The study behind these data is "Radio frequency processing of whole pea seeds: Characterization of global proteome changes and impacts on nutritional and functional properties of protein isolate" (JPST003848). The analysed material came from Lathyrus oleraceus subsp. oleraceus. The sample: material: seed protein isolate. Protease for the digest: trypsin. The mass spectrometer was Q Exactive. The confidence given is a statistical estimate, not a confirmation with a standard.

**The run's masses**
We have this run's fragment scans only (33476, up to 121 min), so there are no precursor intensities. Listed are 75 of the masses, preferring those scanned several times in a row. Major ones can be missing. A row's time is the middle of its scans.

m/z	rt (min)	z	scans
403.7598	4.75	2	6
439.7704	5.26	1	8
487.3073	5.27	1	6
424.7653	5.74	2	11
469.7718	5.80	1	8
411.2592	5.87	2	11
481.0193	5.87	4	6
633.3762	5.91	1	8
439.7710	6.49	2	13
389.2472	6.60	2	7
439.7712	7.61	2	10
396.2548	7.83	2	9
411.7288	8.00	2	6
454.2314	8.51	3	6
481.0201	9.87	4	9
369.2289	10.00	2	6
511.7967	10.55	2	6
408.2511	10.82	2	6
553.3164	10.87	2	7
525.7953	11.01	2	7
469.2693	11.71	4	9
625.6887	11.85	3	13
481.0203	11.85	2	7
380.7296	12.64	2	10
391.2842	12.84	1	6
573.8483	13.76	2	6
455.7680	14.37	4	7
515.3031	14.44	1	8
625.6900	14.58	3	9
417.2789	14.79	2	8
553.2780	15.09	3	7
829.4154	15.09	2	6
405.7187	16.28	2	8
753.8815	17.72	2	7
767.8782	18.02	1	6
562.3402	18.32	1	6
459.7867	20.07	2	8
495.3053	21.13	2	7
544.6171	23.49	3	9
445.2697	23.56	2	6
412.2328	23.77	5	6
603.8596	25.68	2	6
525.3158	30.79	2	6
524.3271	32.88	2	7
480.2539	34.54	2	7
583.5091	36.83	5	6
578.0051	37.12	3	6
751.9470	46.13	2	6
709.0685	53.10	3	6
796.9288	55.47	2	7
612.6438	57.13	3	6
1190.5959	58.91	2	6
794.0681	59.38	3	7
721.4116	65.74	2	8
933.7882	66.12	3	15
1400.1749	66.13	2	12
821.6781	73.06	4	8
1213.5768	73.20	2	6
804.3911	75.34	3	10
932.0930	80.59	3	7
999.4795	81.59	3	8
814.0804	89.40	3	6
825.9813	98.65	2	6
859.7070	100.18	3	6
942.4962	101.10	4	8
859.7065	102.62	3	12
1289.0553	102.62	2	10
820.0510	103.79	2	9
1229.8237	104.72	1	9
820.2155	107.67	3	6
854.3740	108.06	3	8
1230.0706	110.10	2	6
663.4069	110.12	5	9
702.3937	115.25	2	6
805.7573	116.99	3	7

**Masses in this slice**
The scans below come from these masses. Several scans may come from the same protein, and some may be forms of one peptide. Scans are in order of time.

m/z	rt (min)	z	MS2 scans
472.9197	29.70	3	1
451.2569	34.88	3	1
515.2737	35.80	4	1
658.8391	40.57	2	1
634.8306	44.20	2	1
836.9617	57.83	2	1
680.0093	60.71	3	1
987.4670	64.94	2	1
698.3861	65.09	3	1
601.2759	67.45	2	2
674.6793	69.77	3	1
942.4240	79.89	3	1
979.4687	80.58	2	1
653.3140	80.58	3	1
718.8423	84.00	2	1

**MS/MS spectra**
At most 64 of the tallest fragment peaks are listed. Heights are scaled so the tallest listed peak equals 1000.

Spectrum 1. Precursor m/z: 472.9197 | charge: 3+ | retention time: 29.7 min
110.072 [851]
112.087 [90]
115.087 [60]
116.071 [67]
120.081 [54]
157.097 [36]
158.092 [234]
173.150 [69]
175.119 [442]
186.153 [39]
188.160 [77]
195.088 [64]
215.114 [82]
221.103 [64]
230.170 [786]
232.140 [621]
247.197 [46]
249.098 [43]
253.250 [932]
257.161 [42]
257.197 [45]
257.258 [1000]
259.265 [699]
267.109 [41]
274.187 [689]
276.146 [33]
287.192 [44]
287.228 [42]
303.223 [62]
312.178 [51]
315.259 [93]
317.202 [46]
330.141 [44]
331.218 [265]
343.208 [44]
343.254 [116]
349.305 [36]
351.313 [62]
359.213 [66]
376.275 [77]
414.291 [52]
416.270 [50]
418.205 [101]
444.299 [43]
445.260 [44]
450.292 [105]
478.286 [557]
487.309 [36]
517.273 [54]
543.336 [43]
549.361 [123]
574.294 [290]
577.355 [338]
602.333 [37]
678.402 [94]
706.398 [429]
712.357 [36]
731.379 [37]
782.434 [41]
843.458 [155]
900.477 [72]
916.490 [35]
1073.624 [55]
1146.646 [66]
Assigned peaks:
mz,ion
175.119,y1+ +R
232.140,y2+ +G
418.205,y4+ +AD
517.273,y5+ +V
574.294,y6+ +G
331.218,b1+ +(tmt)-T
478.286,b2+ +F
577.355,b3+ +V
706.398,b4+ +E
843.458,b5+ +H
900.477,b6+ +G
158.092,y1-NH3+
215.114,y2-NH3+
330.141,y3-NH3+
303.223,a1+
450.292,a2+
549.361,a3+
678.402,a4+
157.097,internal GV
195.088,internal HG
249.098,internal EH-H2O
267.109,internal EH
110.072,Imm-H
112.087,Imm-R-NH3
120.081,Imm-F
230.170,cleaved tag
Top hit: (tmt)-TFVEHGVADGR, 0.99

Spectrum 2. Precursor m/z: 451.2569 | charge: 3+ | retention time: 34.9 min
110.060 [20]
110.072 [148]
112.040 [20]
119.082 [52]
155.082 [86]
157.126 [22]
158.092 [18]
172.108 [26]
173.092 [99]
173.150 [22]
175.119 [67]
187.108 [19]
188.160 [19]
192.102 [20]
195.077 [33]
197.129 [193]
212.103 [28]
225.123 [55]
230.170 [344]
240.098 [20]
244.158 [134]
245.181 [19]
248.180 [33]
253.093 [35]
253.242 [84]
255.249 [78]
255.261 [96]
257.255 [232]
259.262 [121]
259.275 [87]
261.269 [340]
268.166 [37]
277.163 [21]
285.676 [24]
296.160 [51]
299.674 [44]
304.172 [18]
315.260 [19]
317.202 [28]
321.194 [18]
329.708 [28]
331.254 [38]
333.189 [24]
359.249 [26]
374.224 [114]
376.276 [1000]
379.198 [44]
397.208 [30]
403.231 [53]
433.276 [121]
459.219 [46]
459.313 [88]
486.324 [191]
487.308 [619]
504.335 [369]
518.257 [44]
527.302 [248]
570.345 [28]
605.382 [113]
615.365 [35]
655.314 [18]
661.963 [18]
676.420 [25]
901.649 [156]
Assigned peaks:
mz,ion
175.119,y1+ +R
403.231,y3+ +VE
518.257,y4+ +D
655.314,y5+ +H
317.202,b1+ +(tmt)-S
374.224,b2+ +G
487.308,b3+ +L
158.092,y1-NH3+
459.313,a3+
110.072,Imm-H
230.170,cleaved tag
Top hit: (tmt)-SGLPLHDVER, 0.99

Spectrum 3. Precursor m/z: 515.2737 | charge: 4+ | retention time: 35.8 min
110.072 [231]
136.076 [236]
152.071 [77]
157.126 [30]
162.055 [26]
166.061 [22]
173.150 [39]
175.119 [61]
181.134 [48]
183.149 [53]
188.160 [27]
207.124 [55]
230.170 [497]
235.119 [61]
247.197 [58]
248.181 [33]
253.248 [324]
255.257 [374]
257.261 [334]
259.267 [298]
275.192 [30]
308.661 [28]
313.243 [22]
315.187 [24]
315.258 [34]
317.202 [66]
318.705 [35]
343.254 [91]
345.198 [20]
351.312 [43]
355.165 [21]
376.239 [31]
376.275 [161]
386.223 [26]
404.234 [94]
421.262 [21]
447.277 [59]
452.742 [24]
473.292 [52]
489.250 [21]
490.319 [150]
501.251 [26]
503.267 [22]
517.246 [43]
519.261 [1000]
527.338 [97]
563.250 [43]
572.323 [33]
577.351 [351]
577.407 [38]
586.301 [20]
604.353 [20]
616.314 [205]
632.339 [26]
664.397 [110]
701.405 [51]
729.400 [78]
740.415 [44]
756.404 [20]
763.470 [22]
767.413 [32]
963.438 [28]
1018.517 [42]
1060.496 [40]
Assigned peaks:
mz,ion
175.119,y1+ +R
632.339,y5+
963.438,y8+ +SED
1060.496,y9+ +P
343.254,b1+ +(tmt)-I
527.338,b3+ +PS
664.397,b4+ +H
763.470,b5+ +V
315.258,a1+
110.072,Imm-H
230.170,cleaved tag
Top hit: (tmt)-IPSHVPHPSEDSEQLR as its M+1 isotope, 0.80

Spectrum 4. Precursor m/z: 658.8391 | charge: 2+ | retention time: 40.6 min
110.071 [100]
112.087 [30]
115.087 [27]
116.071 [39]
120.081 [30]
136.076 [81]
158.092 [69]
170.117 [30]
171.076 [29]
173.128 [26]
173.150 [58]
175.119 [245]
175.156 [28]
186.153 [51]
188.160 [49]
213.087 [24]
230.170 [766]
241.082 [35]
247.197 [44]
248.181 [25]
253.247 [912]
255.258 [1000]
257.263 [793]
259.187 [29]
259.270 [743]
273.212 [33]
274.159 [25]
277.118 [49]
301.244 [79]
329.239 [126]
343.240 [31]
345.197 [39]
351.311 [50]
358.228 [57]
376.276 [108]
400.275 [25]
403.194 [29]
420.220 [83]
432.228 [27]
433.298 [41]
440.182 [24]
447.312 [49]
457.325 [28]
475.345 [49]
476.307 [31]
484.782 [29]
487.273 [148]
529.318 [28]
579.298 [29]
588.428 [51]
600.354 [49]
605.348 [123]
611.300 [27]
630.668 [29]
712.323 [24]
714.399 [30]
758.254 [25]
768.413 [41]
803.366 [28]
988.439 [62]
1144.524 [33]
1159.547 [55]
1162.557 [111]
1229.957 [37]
Assigned peaks:
mz,ion
175.119,y1+ +R
420.220,y4+ +GST
712.323,y6+ +YE
988.439,y8+ +FE
329.239,b1+ +(tmt)-V
476.307,b2+ +F
605.348,b3+ +E
768.413,b4+ +Y
158.092,y1-NH3+
403.194,y4-NH3+
301.244,a1+
112.087,Imm-R-NH3
120.081,Imm-F
136.076,Imm-Y
230.170,cleaved tag
Top hit: (tmt)-VFEYEGSTR, 0.90

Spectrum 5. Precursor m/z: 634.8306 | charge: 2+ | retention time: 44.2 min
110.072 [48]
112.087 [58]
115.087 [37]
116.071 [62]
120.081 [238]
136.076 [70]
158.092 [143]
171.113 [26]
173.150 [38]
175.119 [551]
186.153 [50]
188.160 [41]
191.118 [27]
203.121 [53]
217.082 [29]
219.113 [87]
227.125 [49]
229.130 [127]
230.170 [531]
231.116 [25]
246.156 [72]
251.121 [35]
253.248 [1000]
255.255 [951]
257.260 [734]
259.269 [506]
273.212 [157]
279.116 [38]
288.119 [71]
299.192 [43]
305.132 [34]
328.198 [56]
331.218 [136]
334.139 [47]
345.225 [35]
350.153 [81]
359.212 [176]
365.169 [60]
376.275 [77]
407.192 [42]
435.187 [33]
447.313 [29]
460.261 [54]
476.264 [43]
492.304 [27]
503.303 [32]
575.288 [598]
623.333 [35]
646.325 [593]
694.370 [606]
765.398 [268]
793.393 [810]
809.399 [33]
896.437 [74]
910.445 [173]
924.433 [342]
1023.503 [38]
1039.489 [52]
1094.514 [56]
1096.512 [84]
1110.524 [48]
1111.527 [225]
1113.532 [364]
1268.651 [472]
Assigned peaks:
mz,ion
175.119,y1+ +R
246.156,y2+ +A
345.225,y3+ +V
476.264,y4+ +M
623.333,y5+ +F
694.370,y6+ +A
809.399,y7+ +D
910.445,y8+ +T
359.212,b1+ +(tmt)-E
460.261,b2+ +T
575.288,b3+ +D
646.325,b4+ +A
793.393,b5+ +F
924.433,b6+ +M
1023.503,b7+ +V
158.092,y1-NH3+
229.130,y2-NH3+
328.198,y3-NH3+
331.218,a1+
765.398,a5+
896.437,a6+
1268.651,precursor+
171.113,internal VA
191.118,internal AF-CO
203.121,internal MV-CO
217.082,internal TD
219.113,internal AF
231.116,internal MV
251.121,internal FM-CO
279.116,internal FM
288.119,internal TDA
334.139,internal DAF
350.153,internal AFM
435.187,internal TDAF
112.087,Imm-R-NH3
120.081,Imm-F
230.170,cleaved tag
Top hit: (tmt)-ETDAFMVAR, 0.99

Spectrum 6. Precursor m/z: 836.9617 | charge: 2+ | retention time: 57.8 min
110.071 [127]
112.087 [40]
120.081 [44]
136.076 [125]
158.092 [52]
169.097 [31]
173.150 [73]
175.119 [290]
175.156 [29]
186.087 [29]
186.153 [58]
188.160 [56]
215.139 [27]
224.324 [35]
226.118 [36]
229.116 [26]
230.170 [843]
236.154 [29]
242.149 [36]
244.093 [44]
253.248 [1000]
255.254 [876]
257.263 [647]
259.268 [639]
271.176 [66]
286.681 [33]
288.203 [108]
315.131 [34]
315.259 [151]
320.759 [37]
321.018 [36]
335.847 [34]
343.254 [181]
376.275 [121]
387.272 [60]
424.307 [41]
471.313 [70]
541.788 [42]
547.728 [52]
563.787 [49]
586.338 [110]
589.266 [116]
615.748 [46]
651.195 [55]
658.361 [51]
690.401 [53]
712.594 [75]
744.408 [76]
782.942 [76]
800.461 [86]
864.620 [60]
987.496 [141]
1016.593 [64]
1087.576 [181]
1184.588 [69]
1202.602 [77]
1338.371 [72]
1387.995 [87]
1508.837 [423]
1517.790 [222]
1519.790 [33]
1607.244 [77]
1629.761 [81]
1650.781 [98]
Assigned peaks:
mz,ion
175.119,y1+ +R
288.203,y2+ +L
387.272,y3+ +V
800.461,y7+
1087.576,y10+ +SAE
1202.602,y11+ +D
343.254,b1+ +(tmt)-I
471.313,b2+ +Q
586.338,b3+ +D
744.408,b5+ +SA
987.496,b7+ +EN
158.092,y1-NH3+
271.176,y2-NH3+
1184.588,y11-H2O+
315.259,a1+
112.087,Imm-R-NH3
230.170,cleaved tag
Top hit: (tmt)-IQDSAENLGEVLR, 0.99

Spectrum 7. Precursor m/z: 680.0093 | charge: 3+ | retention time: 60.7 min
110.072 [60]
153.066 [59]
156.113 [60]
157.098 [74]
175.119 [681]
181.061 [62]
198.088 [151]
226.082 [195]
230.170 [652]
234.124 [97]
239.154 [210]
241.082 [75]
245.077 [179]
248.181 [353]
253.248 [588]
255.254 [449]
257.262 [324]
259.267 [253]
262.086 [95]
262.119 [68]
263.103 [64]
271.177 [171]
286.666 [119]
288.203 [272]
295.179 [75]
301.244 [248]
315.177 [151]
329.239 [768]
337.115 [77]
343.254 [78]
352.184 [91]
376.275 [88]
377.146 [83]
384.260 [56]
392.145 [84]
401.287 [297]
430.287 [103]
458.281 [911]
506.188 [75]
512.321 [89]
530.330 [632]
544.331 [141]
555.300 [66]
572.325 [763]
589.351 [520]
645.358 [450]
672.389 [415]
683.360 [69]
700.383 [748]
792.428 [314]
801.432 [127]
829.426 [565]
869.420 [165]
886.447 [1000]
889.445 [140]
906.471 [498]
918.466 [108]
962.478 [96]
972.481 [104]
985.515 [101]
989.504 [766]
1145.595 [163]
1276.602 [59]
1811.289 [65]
Assigned peaks:
mz,ion
175.119,y1+ +R
288.203,y2+ +L
401.287,y3+ +I
530.330,y4+ +E
645.358,y5+ +D
792.428,y6+ +F
906.471,y7+ +N
329.239,b1+ +(tmt)-V
458.281,b2+ +E
572.325,b3+ +N
700.383,b4+ +Q
829.426,b5+ +E
886.447,b6+ +G
985.515,b7+ +V
271.177,y2-NH3+
384.260,y3-NH3+
512.321,y4-H2O+
889.445,y7-NH3+
989.504,y8-CH4SO+
1145.595,y10-CH4SO+
555.300,b3-NH3+
683.360,b4-NH3+
869.420,b6-NH3+
301.244,a1+
430.287,a2+
544.331,a3+
672.389,a4+
801.432,a5+
157.098,internal GV
234.124,internal NF-CO
245.077,internal DE
262.086,internal M(ox)N
262.119,internal NF
263.103,internal FD
377.146,internal NFD
392.145,internal FDE
506.188,internal NFDE
230.170,cleaved tag
Top hit: (tmt)-VENQEGVM(ox)NFDEILR, 0.99

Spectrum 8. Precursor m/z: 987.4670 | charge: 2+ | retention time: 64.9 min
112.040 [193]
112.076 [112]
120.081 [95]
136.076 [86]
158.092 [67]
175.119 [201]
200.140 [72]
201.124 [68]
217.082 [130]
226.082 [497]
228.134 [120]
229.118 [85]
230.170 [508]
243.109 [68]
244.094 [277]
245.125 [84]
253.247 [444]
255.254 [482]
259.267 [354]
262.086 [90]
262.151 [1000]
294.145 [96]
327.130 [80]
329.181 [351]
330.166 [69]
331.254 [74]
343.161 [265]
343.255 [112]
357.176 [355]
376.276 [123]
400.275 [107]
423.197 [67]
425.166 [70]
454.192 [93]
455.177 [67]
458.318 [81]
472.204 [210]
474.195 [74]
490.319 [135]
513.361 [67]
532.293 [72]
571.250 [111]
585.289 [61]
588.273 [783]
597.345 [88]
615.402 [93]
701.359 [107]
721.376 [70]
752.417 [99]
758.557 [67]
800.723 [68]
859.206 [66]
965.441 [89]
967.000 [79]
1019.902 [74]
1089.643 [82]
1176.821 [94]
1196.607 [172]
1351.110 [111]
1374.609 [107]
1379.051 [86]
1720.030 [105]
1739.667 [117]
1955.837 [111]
Assigned peaks:
mz,ion
175.119,y1+ +R
262.151,y2+ +S
588.273,y5+ +PND
701.359,y6+ +L
244.094,b2+ +(ac)-SN
357.176,b3+ +I
472.204,b4+ +D
585.289,b5+ +I
158.092,y1-NH3+
245.125,y2-NH3+
474.195,y4-NH3+
571.250,y5-NH3+
1196.607,y11-CH4SO+
226.082,b2-H2O+
454.192,b4-H2O+
455.177,b4-NH3+
329.181,a3+
200.140,internal NI-CO
201.124,internal ID-CO
228.134,internal NI
229.118,internal ID
243.109,internal NQ
262.086,internal M(ox)N
327.130,internal PND
343.161,internal NID
Top hit: (ac)-SNIDIEGIM(ox)NQLPNDSR, 0.99

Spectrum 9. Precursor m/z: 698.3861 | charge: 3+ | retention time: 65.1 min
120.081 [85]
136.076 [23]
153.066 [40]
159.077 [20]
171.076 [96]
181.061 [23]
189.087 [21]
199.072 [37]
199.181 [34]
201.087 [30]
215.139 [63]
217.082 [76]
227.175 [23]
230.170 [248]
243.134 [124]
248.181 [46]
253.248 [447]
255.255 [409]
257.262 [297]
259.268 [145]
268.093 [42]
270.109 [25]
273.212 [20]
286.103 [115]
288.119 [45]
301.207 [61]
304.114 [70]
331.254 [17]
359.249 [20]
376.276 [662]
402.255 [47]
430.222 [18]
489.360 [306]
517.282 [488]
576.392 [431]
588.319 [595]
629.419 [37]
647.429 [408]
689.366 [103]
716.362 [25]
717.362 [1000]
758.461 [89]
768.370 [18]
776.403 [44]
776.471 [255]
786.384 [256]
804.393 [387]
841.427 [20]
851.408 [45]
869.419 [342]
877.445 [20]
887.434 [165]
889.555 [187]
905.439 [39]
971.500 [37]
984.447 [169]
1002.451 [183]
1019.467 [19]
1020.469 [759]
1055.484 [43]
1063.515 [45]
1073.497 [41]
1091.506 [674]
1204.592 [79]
Assigned peaks:
mz,ion
376.276,y1+ +K(tmt)
489.360,y2+ +L
576.392,y3+ +S
647.429,y4+ +A
776.471,y5+ +E
889.555,y6+ +L
301.207,b1+ +(tmt)-A
402.255,b2+ +T
517.282,b3+ +D
588.319,b4+ +A
717.362,b5+ +E
804.393,b6+ +S
905.439,b7+ +T
1020.469,b8+ +D
1091.506,b9+ +A
1204.592,b10+ +I
359.249,y1-NH3+
629.419,y4-H2O+
758.461,y5-H2O+
786.384,b6-H2O+
887.434,b7-H2O+
1002.451,b8-H2O+
1073.497,b9-H2O+
273.212,a1+
689.366,a5+
776.403,a6+
877.445,a7+
1063.515,a9+
159.077,internal AS
171.076,internal ST-H2O
189.087,internal ST
199.072,internal TD-H2O
199.181,internal IL-CO
201.087,internal AE
215.139,internal LE-CO
217.082,internal TD
227.175,internal IL
243.134,internal LE
270.109,internal TDA-H2O
286.103,internal STD-H2O
288.119,internal TDA
304.114,internal STD
230.170,cleaved tag
Top hit: (tmt)-ATDAESTDAILEASLK(tmt), 0.99

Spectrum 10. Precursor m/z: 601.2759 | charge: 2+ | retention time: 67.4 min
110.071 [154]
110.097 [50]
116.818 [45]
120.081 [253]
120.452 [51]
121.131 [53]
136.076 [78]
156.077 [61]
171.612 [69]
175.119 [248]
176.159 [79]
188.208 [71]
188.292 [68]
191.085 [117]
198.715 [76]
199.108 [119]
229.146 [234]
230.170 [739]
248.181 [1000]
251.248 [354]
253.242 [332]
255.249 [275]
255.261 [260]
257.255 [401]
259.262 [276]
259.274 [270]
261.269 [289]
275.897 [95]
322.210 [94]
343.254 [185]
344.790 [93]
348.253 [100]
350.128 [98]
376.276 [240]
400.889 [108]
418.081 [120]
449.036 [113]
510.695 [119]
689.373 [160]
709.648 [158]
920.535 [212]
Assigned peaks: none made
Top hit: not identified

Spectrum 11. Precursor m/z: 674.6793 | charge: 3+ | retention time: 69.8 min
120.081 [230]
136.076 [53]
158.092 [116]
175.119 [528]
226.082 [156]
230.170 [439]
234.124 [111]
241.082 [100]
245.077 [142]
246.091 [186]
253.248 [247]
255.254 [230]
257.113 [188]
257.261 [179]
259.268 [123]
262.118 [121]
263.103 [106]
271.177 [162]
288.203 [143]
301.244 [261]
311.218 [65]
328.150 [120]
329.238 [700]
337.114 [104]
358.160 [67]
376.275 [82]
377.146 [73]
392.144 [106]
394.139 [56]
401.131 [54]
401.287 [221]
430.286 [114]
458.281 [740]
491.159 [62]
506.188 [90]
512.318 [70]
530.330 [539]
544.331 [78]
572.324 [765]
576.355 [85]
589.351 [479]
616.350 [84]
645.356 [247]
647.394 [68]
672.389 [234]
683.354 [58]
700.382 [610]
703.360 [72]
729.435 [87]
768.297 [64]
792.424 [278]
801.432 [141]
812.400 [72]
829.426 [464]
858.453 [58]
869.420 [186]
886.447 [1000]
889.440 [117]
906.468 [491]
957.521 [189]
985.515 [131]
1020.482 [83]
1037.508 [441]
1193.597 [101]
Compared with scan 7, the neutral mass is about 15.99 Da lighter. The peaks in common include scan 7's b7+, y1+, y2+, y3+, y4+, y5+, y6+ and y7+.
Assigned peaks:
mz,ion
175.119,y1+ +R
288.203,y2+ +L
401.287,y3+ +I
530.330,y4+ +E
645.356,y5+ +D
792.424,y6+ +F
906.468,y7+ +N
1037.508,y8+ +M
1193.597,y10+ +GV
329.238,b1+ +(tmt)-V
458.281,b2+ +E
572.324,b3+ +N
700.382,b4+ +Q
829.426,b5+ +E
886.447,b6+ +G
985.515,b7+ +V
158.092,y1-NH3+
271.177,y2-NH3+
512.318,y4-H2O+
889.440,y7-NH3+
1020.482,y8-NH3+
683.354,b4-NH3+
812.400,b5-NH3+
869.420,b6-NH3+
301.244,a1+
430.286,a2+
544.331,a3+
672.389,a4+
801.432,a5+
858.453,a6+
957.521,a7+
234.124,internal NF-CO
245.077,internal DE
246.091,internal MN
262.118,internal NF
263.103,internal FD
358.160,internal DEI
377.146,internal NFD
392.144,internal FDE
506.188,internal NFDE
120.081,Imm-F
230.170,cleaved tag
Top hit: (tmt)-VENQEGVMNFDEILR, 0.99

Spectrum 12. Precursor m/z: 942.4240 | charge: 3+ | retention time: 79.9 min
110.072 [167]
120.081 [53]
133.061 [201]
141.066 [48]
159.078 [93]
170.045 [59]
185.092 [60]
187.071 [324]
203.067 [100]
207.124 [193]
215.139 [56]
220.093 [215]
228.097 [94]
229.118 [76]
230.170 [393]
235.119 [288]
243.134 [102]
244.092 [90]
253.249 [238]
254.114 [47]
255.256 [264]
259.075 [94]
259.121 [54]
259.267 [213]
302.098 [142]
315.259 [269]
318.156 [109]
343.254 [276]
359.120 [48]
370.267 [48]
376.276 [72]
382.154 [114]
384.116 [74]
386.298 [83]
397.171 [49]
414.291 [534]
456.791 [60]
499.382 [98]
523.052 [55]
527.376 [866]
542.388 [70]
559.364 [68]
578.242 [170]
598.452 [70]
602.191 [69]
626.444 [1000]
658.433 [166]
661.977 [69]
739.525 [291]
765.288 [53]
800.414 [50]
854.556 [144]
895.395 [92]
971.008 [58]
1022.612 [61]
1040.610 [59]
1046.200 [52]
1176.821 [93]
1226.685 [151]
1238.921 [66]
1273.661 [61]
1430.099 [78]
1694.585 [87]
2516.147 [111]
Assigned peaks: none made
Top hit: no confident match

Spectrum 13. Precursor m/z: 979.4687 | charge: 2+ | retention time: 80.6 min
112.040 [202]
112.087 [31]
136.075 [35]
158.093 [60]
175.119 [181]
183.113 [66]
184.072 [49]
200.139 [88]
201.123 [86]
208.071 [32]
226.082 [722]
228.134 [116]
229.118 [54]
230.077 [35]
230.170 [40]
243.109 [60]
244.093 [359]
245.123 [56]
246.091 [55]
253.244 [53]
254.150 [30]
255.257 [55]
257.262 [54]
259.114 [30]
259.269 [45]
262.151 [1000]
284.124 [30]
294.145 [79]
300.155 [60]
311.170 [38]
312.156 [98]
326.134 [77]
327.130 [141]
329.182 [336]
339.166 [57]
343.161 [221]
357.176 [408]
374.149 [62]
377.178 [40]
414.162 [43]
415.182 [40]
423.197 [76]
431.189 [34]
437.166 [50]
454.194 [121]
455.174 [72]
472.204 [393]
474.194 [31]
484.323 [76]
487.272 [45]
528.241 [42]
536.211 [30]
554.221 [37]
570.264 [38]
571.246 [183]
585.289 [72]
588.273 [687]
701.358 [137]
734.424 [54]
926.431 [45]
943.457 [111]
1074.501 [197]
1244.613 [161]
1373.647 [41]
Against scan 8, the neutral mass is about 16.00 Da lighter. The peaks in common include that scan's b2+, b3+, b4+, b5+, y1+, y2+, y5+ and y6+.
Assigned peaks:
mz,ion
175.119,y1+ +R
262.151,y2+ +S
377.178,y3+ +D
588.273,y5+ +PN
701.358,y6+ +L
943.457,y8+ +NQ
1074.501,y9+ +M
1244.613,y11+ +GI
1373.647,y12+ +E
244.093,b2+ +(ac)-SN
357.176,b3+ +I
472.204,b4+ +D
585.289,b5+ +I
158.093,y1-NH3+
245.123,y2-NH3+
474.194,y4-NH3+
570.264,y5-H2O+
571.246,y5-NH3+
926.431,y8-NH3+
226.082,b2-H2O+
339.166,b3-H2O+
454.194,b4-H2O+
455.174,b4-NH3+
329.182,a3+
200.139,internal NI-CO
201.123,internal ID-CO
228.134,internal NI
229.118,internal ID
230.077,internal ND
243.109,internal NQ
246.091,internal MN
300.155,internal IEG
327.130,internal PND
343.161,internal NID
374.149,internal MNQ
414.162,internal PNDS
415.182,internal DIEG
112.087,Imm-R-NH3
Top hit: (ac)-SNIDIEGIMNQLPNDSR, 0.99

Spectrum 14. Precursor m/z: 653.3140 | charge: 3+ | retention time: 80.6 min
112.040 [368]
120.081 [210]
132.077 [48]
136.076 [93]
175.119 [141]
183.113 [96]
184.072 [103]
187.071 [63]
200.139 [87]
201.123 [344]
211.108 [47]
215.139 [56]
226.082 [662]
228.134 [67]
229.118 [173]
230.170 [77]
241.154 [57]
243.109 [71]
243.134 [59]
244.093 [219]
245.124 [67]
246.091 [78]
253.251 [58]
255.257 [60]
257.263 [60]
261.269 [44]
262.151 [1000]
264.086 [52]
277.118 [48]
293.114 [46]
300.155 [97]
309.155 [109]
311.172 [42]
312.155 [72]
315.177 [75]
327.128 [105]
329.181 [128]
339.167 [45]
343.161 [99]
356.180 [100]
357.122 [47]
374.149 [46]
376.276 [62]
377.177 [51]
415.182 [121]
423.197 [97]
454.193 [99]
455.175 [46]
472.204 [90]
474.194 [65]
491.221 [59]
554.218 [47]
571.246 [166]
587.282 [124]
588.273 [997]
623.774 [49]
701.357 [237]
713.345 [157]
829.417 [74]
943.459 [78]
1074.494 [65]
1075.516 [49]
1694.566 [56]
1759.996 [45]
The same neutral mass as scan 13, in a different charge state and at about the same time. Shared peaks include scan 13's b4+, y1+, y2+, y3+, y5+, y6+, y8+ and y9+.
Assigned peaks:
mz,ion
175.119,y1+ +R
262.151,y2+ +S
377.177,y3+ +D
491.221,y4+ +N
588.273,y5+ +P
701.357,y6+ +L
829.417,y7+ +Q
943.459,y8+ +N
1074.494,y9+ +M
244.093,b2+ +(ac)-SN
472.204,b4+ +ID
245.124,y2-NH3+
474.194,y4-NH3+
571.246,y5-NH3+
226.082,b2-H2O+
339.167,b3-H2O+
454.193,b4-H2O+
455.175,b4-NH3+
329.181,a3+
187.071,internal EG
200.139,internal NI-CO
201.123,internal ID-CO
215.139,internal IE-CO
228.134,internal NI
229.118,internal ID
243.109,internal NQ
243.134,internal IE
246.091,internal MN
300.155,internal IEG
327.128,internal PND
343.161,internal NID
374.149,internal MNQ
415.182,internal DIEG
Top hit: (ac)-SNIDIEGIMNQLPNDSR, 0.99

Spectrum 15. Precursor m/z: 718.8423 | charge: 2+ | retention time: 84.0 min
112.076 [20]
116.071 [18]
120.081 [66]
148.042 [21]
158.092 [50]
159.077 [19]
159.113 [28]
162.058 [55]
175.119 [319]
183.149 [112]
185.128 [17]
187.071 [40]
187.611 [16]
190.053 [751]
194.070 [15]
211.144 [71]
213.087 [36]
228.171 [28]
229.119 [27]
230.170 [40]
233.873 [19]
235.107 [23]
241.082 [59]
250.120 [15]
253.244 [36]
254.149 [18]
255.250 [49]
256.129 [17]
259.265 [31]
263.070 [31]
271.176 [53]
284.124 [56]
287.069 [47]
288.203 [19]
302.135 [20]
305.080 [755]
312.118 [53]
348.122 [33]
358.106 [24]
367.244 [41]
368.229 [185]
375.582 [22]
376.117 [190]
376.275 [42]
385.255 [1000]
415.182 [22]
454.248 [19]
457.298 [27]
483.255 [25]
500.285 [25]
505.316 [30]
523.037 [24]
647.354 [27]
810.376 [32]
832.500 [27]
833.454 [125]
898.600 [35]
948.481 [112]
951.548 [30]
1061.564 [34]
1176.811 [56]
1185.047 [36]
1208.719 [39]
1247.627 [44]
Assigned peaks:
mz,ion
175.119,y1+ +R
288.203,y2+ +L
385.255,y3+ +P
500.285,y4+ +D
647.354,y5+ +F
833.454,y7+ +SV
948.481,y8+ +D
1061.564,y9+ +I
1247.627,y11+ +DA
190.053,b1+ +(ac)-M(ox)
305.080,b2+ +D
376.117,b3+ +A
158.092,y1-NH3+
271.176,y2-NH3+
367.244,y3-H2O+
368.229,y3-NH3+
483.255,y4-NH3+
241.082,b2-CH4SO+
287.069,b2-H2O+
312.118,b3-CH4SO+
358.106,b3-H2O+
162.058,a1+
348.122,a3+
159.077,internal DA-CO
183.149,internal PL-CO
185.128,internal AI
187.071,internal DA
211.144,internal PL
213.087,internal DP
229.119,internal ID
284.124,internal DSV-H2O
302.135,internal DSV
415.182,internal DAID
120.081,Imm-F
Top hit: (ac)-M(ox)DAIDSVFDPLR, 0.99

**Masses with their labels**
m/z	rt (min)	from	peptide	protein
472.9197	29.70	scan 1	(tmt)-TFVEHGVADGR	monodehydroascorbate reductase (NADH) (A0A9D4ZSE2)
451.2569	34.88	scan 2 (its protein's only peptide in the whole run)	(tmt)-SGLPLHDVER	Cupin type-2 domain-containing protein (A0A9D4XF53) (rests on one peptide)
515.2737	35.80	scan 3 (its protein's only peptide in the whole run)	(tmt)-IPSHVPHPSEDSEQLR as its M+1 isotope (uncertain)	Annexin (A0A9D4VIB4), if the peptide is right (rests on one peptide)
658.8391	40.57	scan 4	(tmt)-VFEYEGSTR	monodehydroascorbate reductase (NADH) (A0A9D4ZSE2)
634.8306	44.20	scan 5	(tmt)-ETDAFMVAR	Pyruvate kinase (A0A9D4YNY4)
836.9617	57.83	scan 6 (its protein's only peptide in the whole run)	(tmt)-IQDSAENLGEVLR	Transmembrane 9 superfamily member (A0A9D5AD52) (rests on one peptide)
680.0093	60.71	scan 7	(tmt)-VENQEGVM(ox)NFDEILR	Pyruvate kinase (A0A9D4YNY4)
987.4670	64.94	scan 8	(ac)-SNIDIEGIM(ox)NQLPNDSR	Pyruvate kinase (A0A9D4YNY4)
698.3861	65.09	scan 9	(tmt)-ATDAESTDAILEASLK(tmt)	Pyruvate kinase (A0A9D4YNY4)
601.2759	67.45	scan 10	unknown	-
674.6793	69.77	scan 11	(tmt)-VENQEGVMNFDEILR	Pyruvate kinase (A0A9D4YNY4)
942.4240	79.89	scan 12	unknown	-
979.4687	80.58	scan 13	(ac)-SNIDIEGIMNQLPNDSR	Pyruvate kinase (A0A9D4YNY4)
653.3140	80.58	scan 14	(ac)-SNIDIEGIMNQLPNDSR	Pyruvate kinase (A0A9D4YNY4)
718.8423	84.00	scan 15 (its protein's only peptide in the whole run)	(ac)-M(ox)DAIDSVFDPLR	Protein transport protein Sec61 subunit gamma (A0A9D5AIP6) (rests on one peptide)

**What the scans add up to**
- Scans 1 and 4: 2 peptides of monodehydroascorbate reductase (NADH) (KIW84_070820, A0A9D4ZSE2). These scans cover residues 72-82 and 397-405 of its 491 residues.
- Scans 5, 7, 8, 9, 11, 13 and 14: 4 peptides of Pyruvate kinase (KIW84_011328, A0A9D4YNY4). These scans cover residues 2-18, 241-264 and 463-478 of its 510 residues.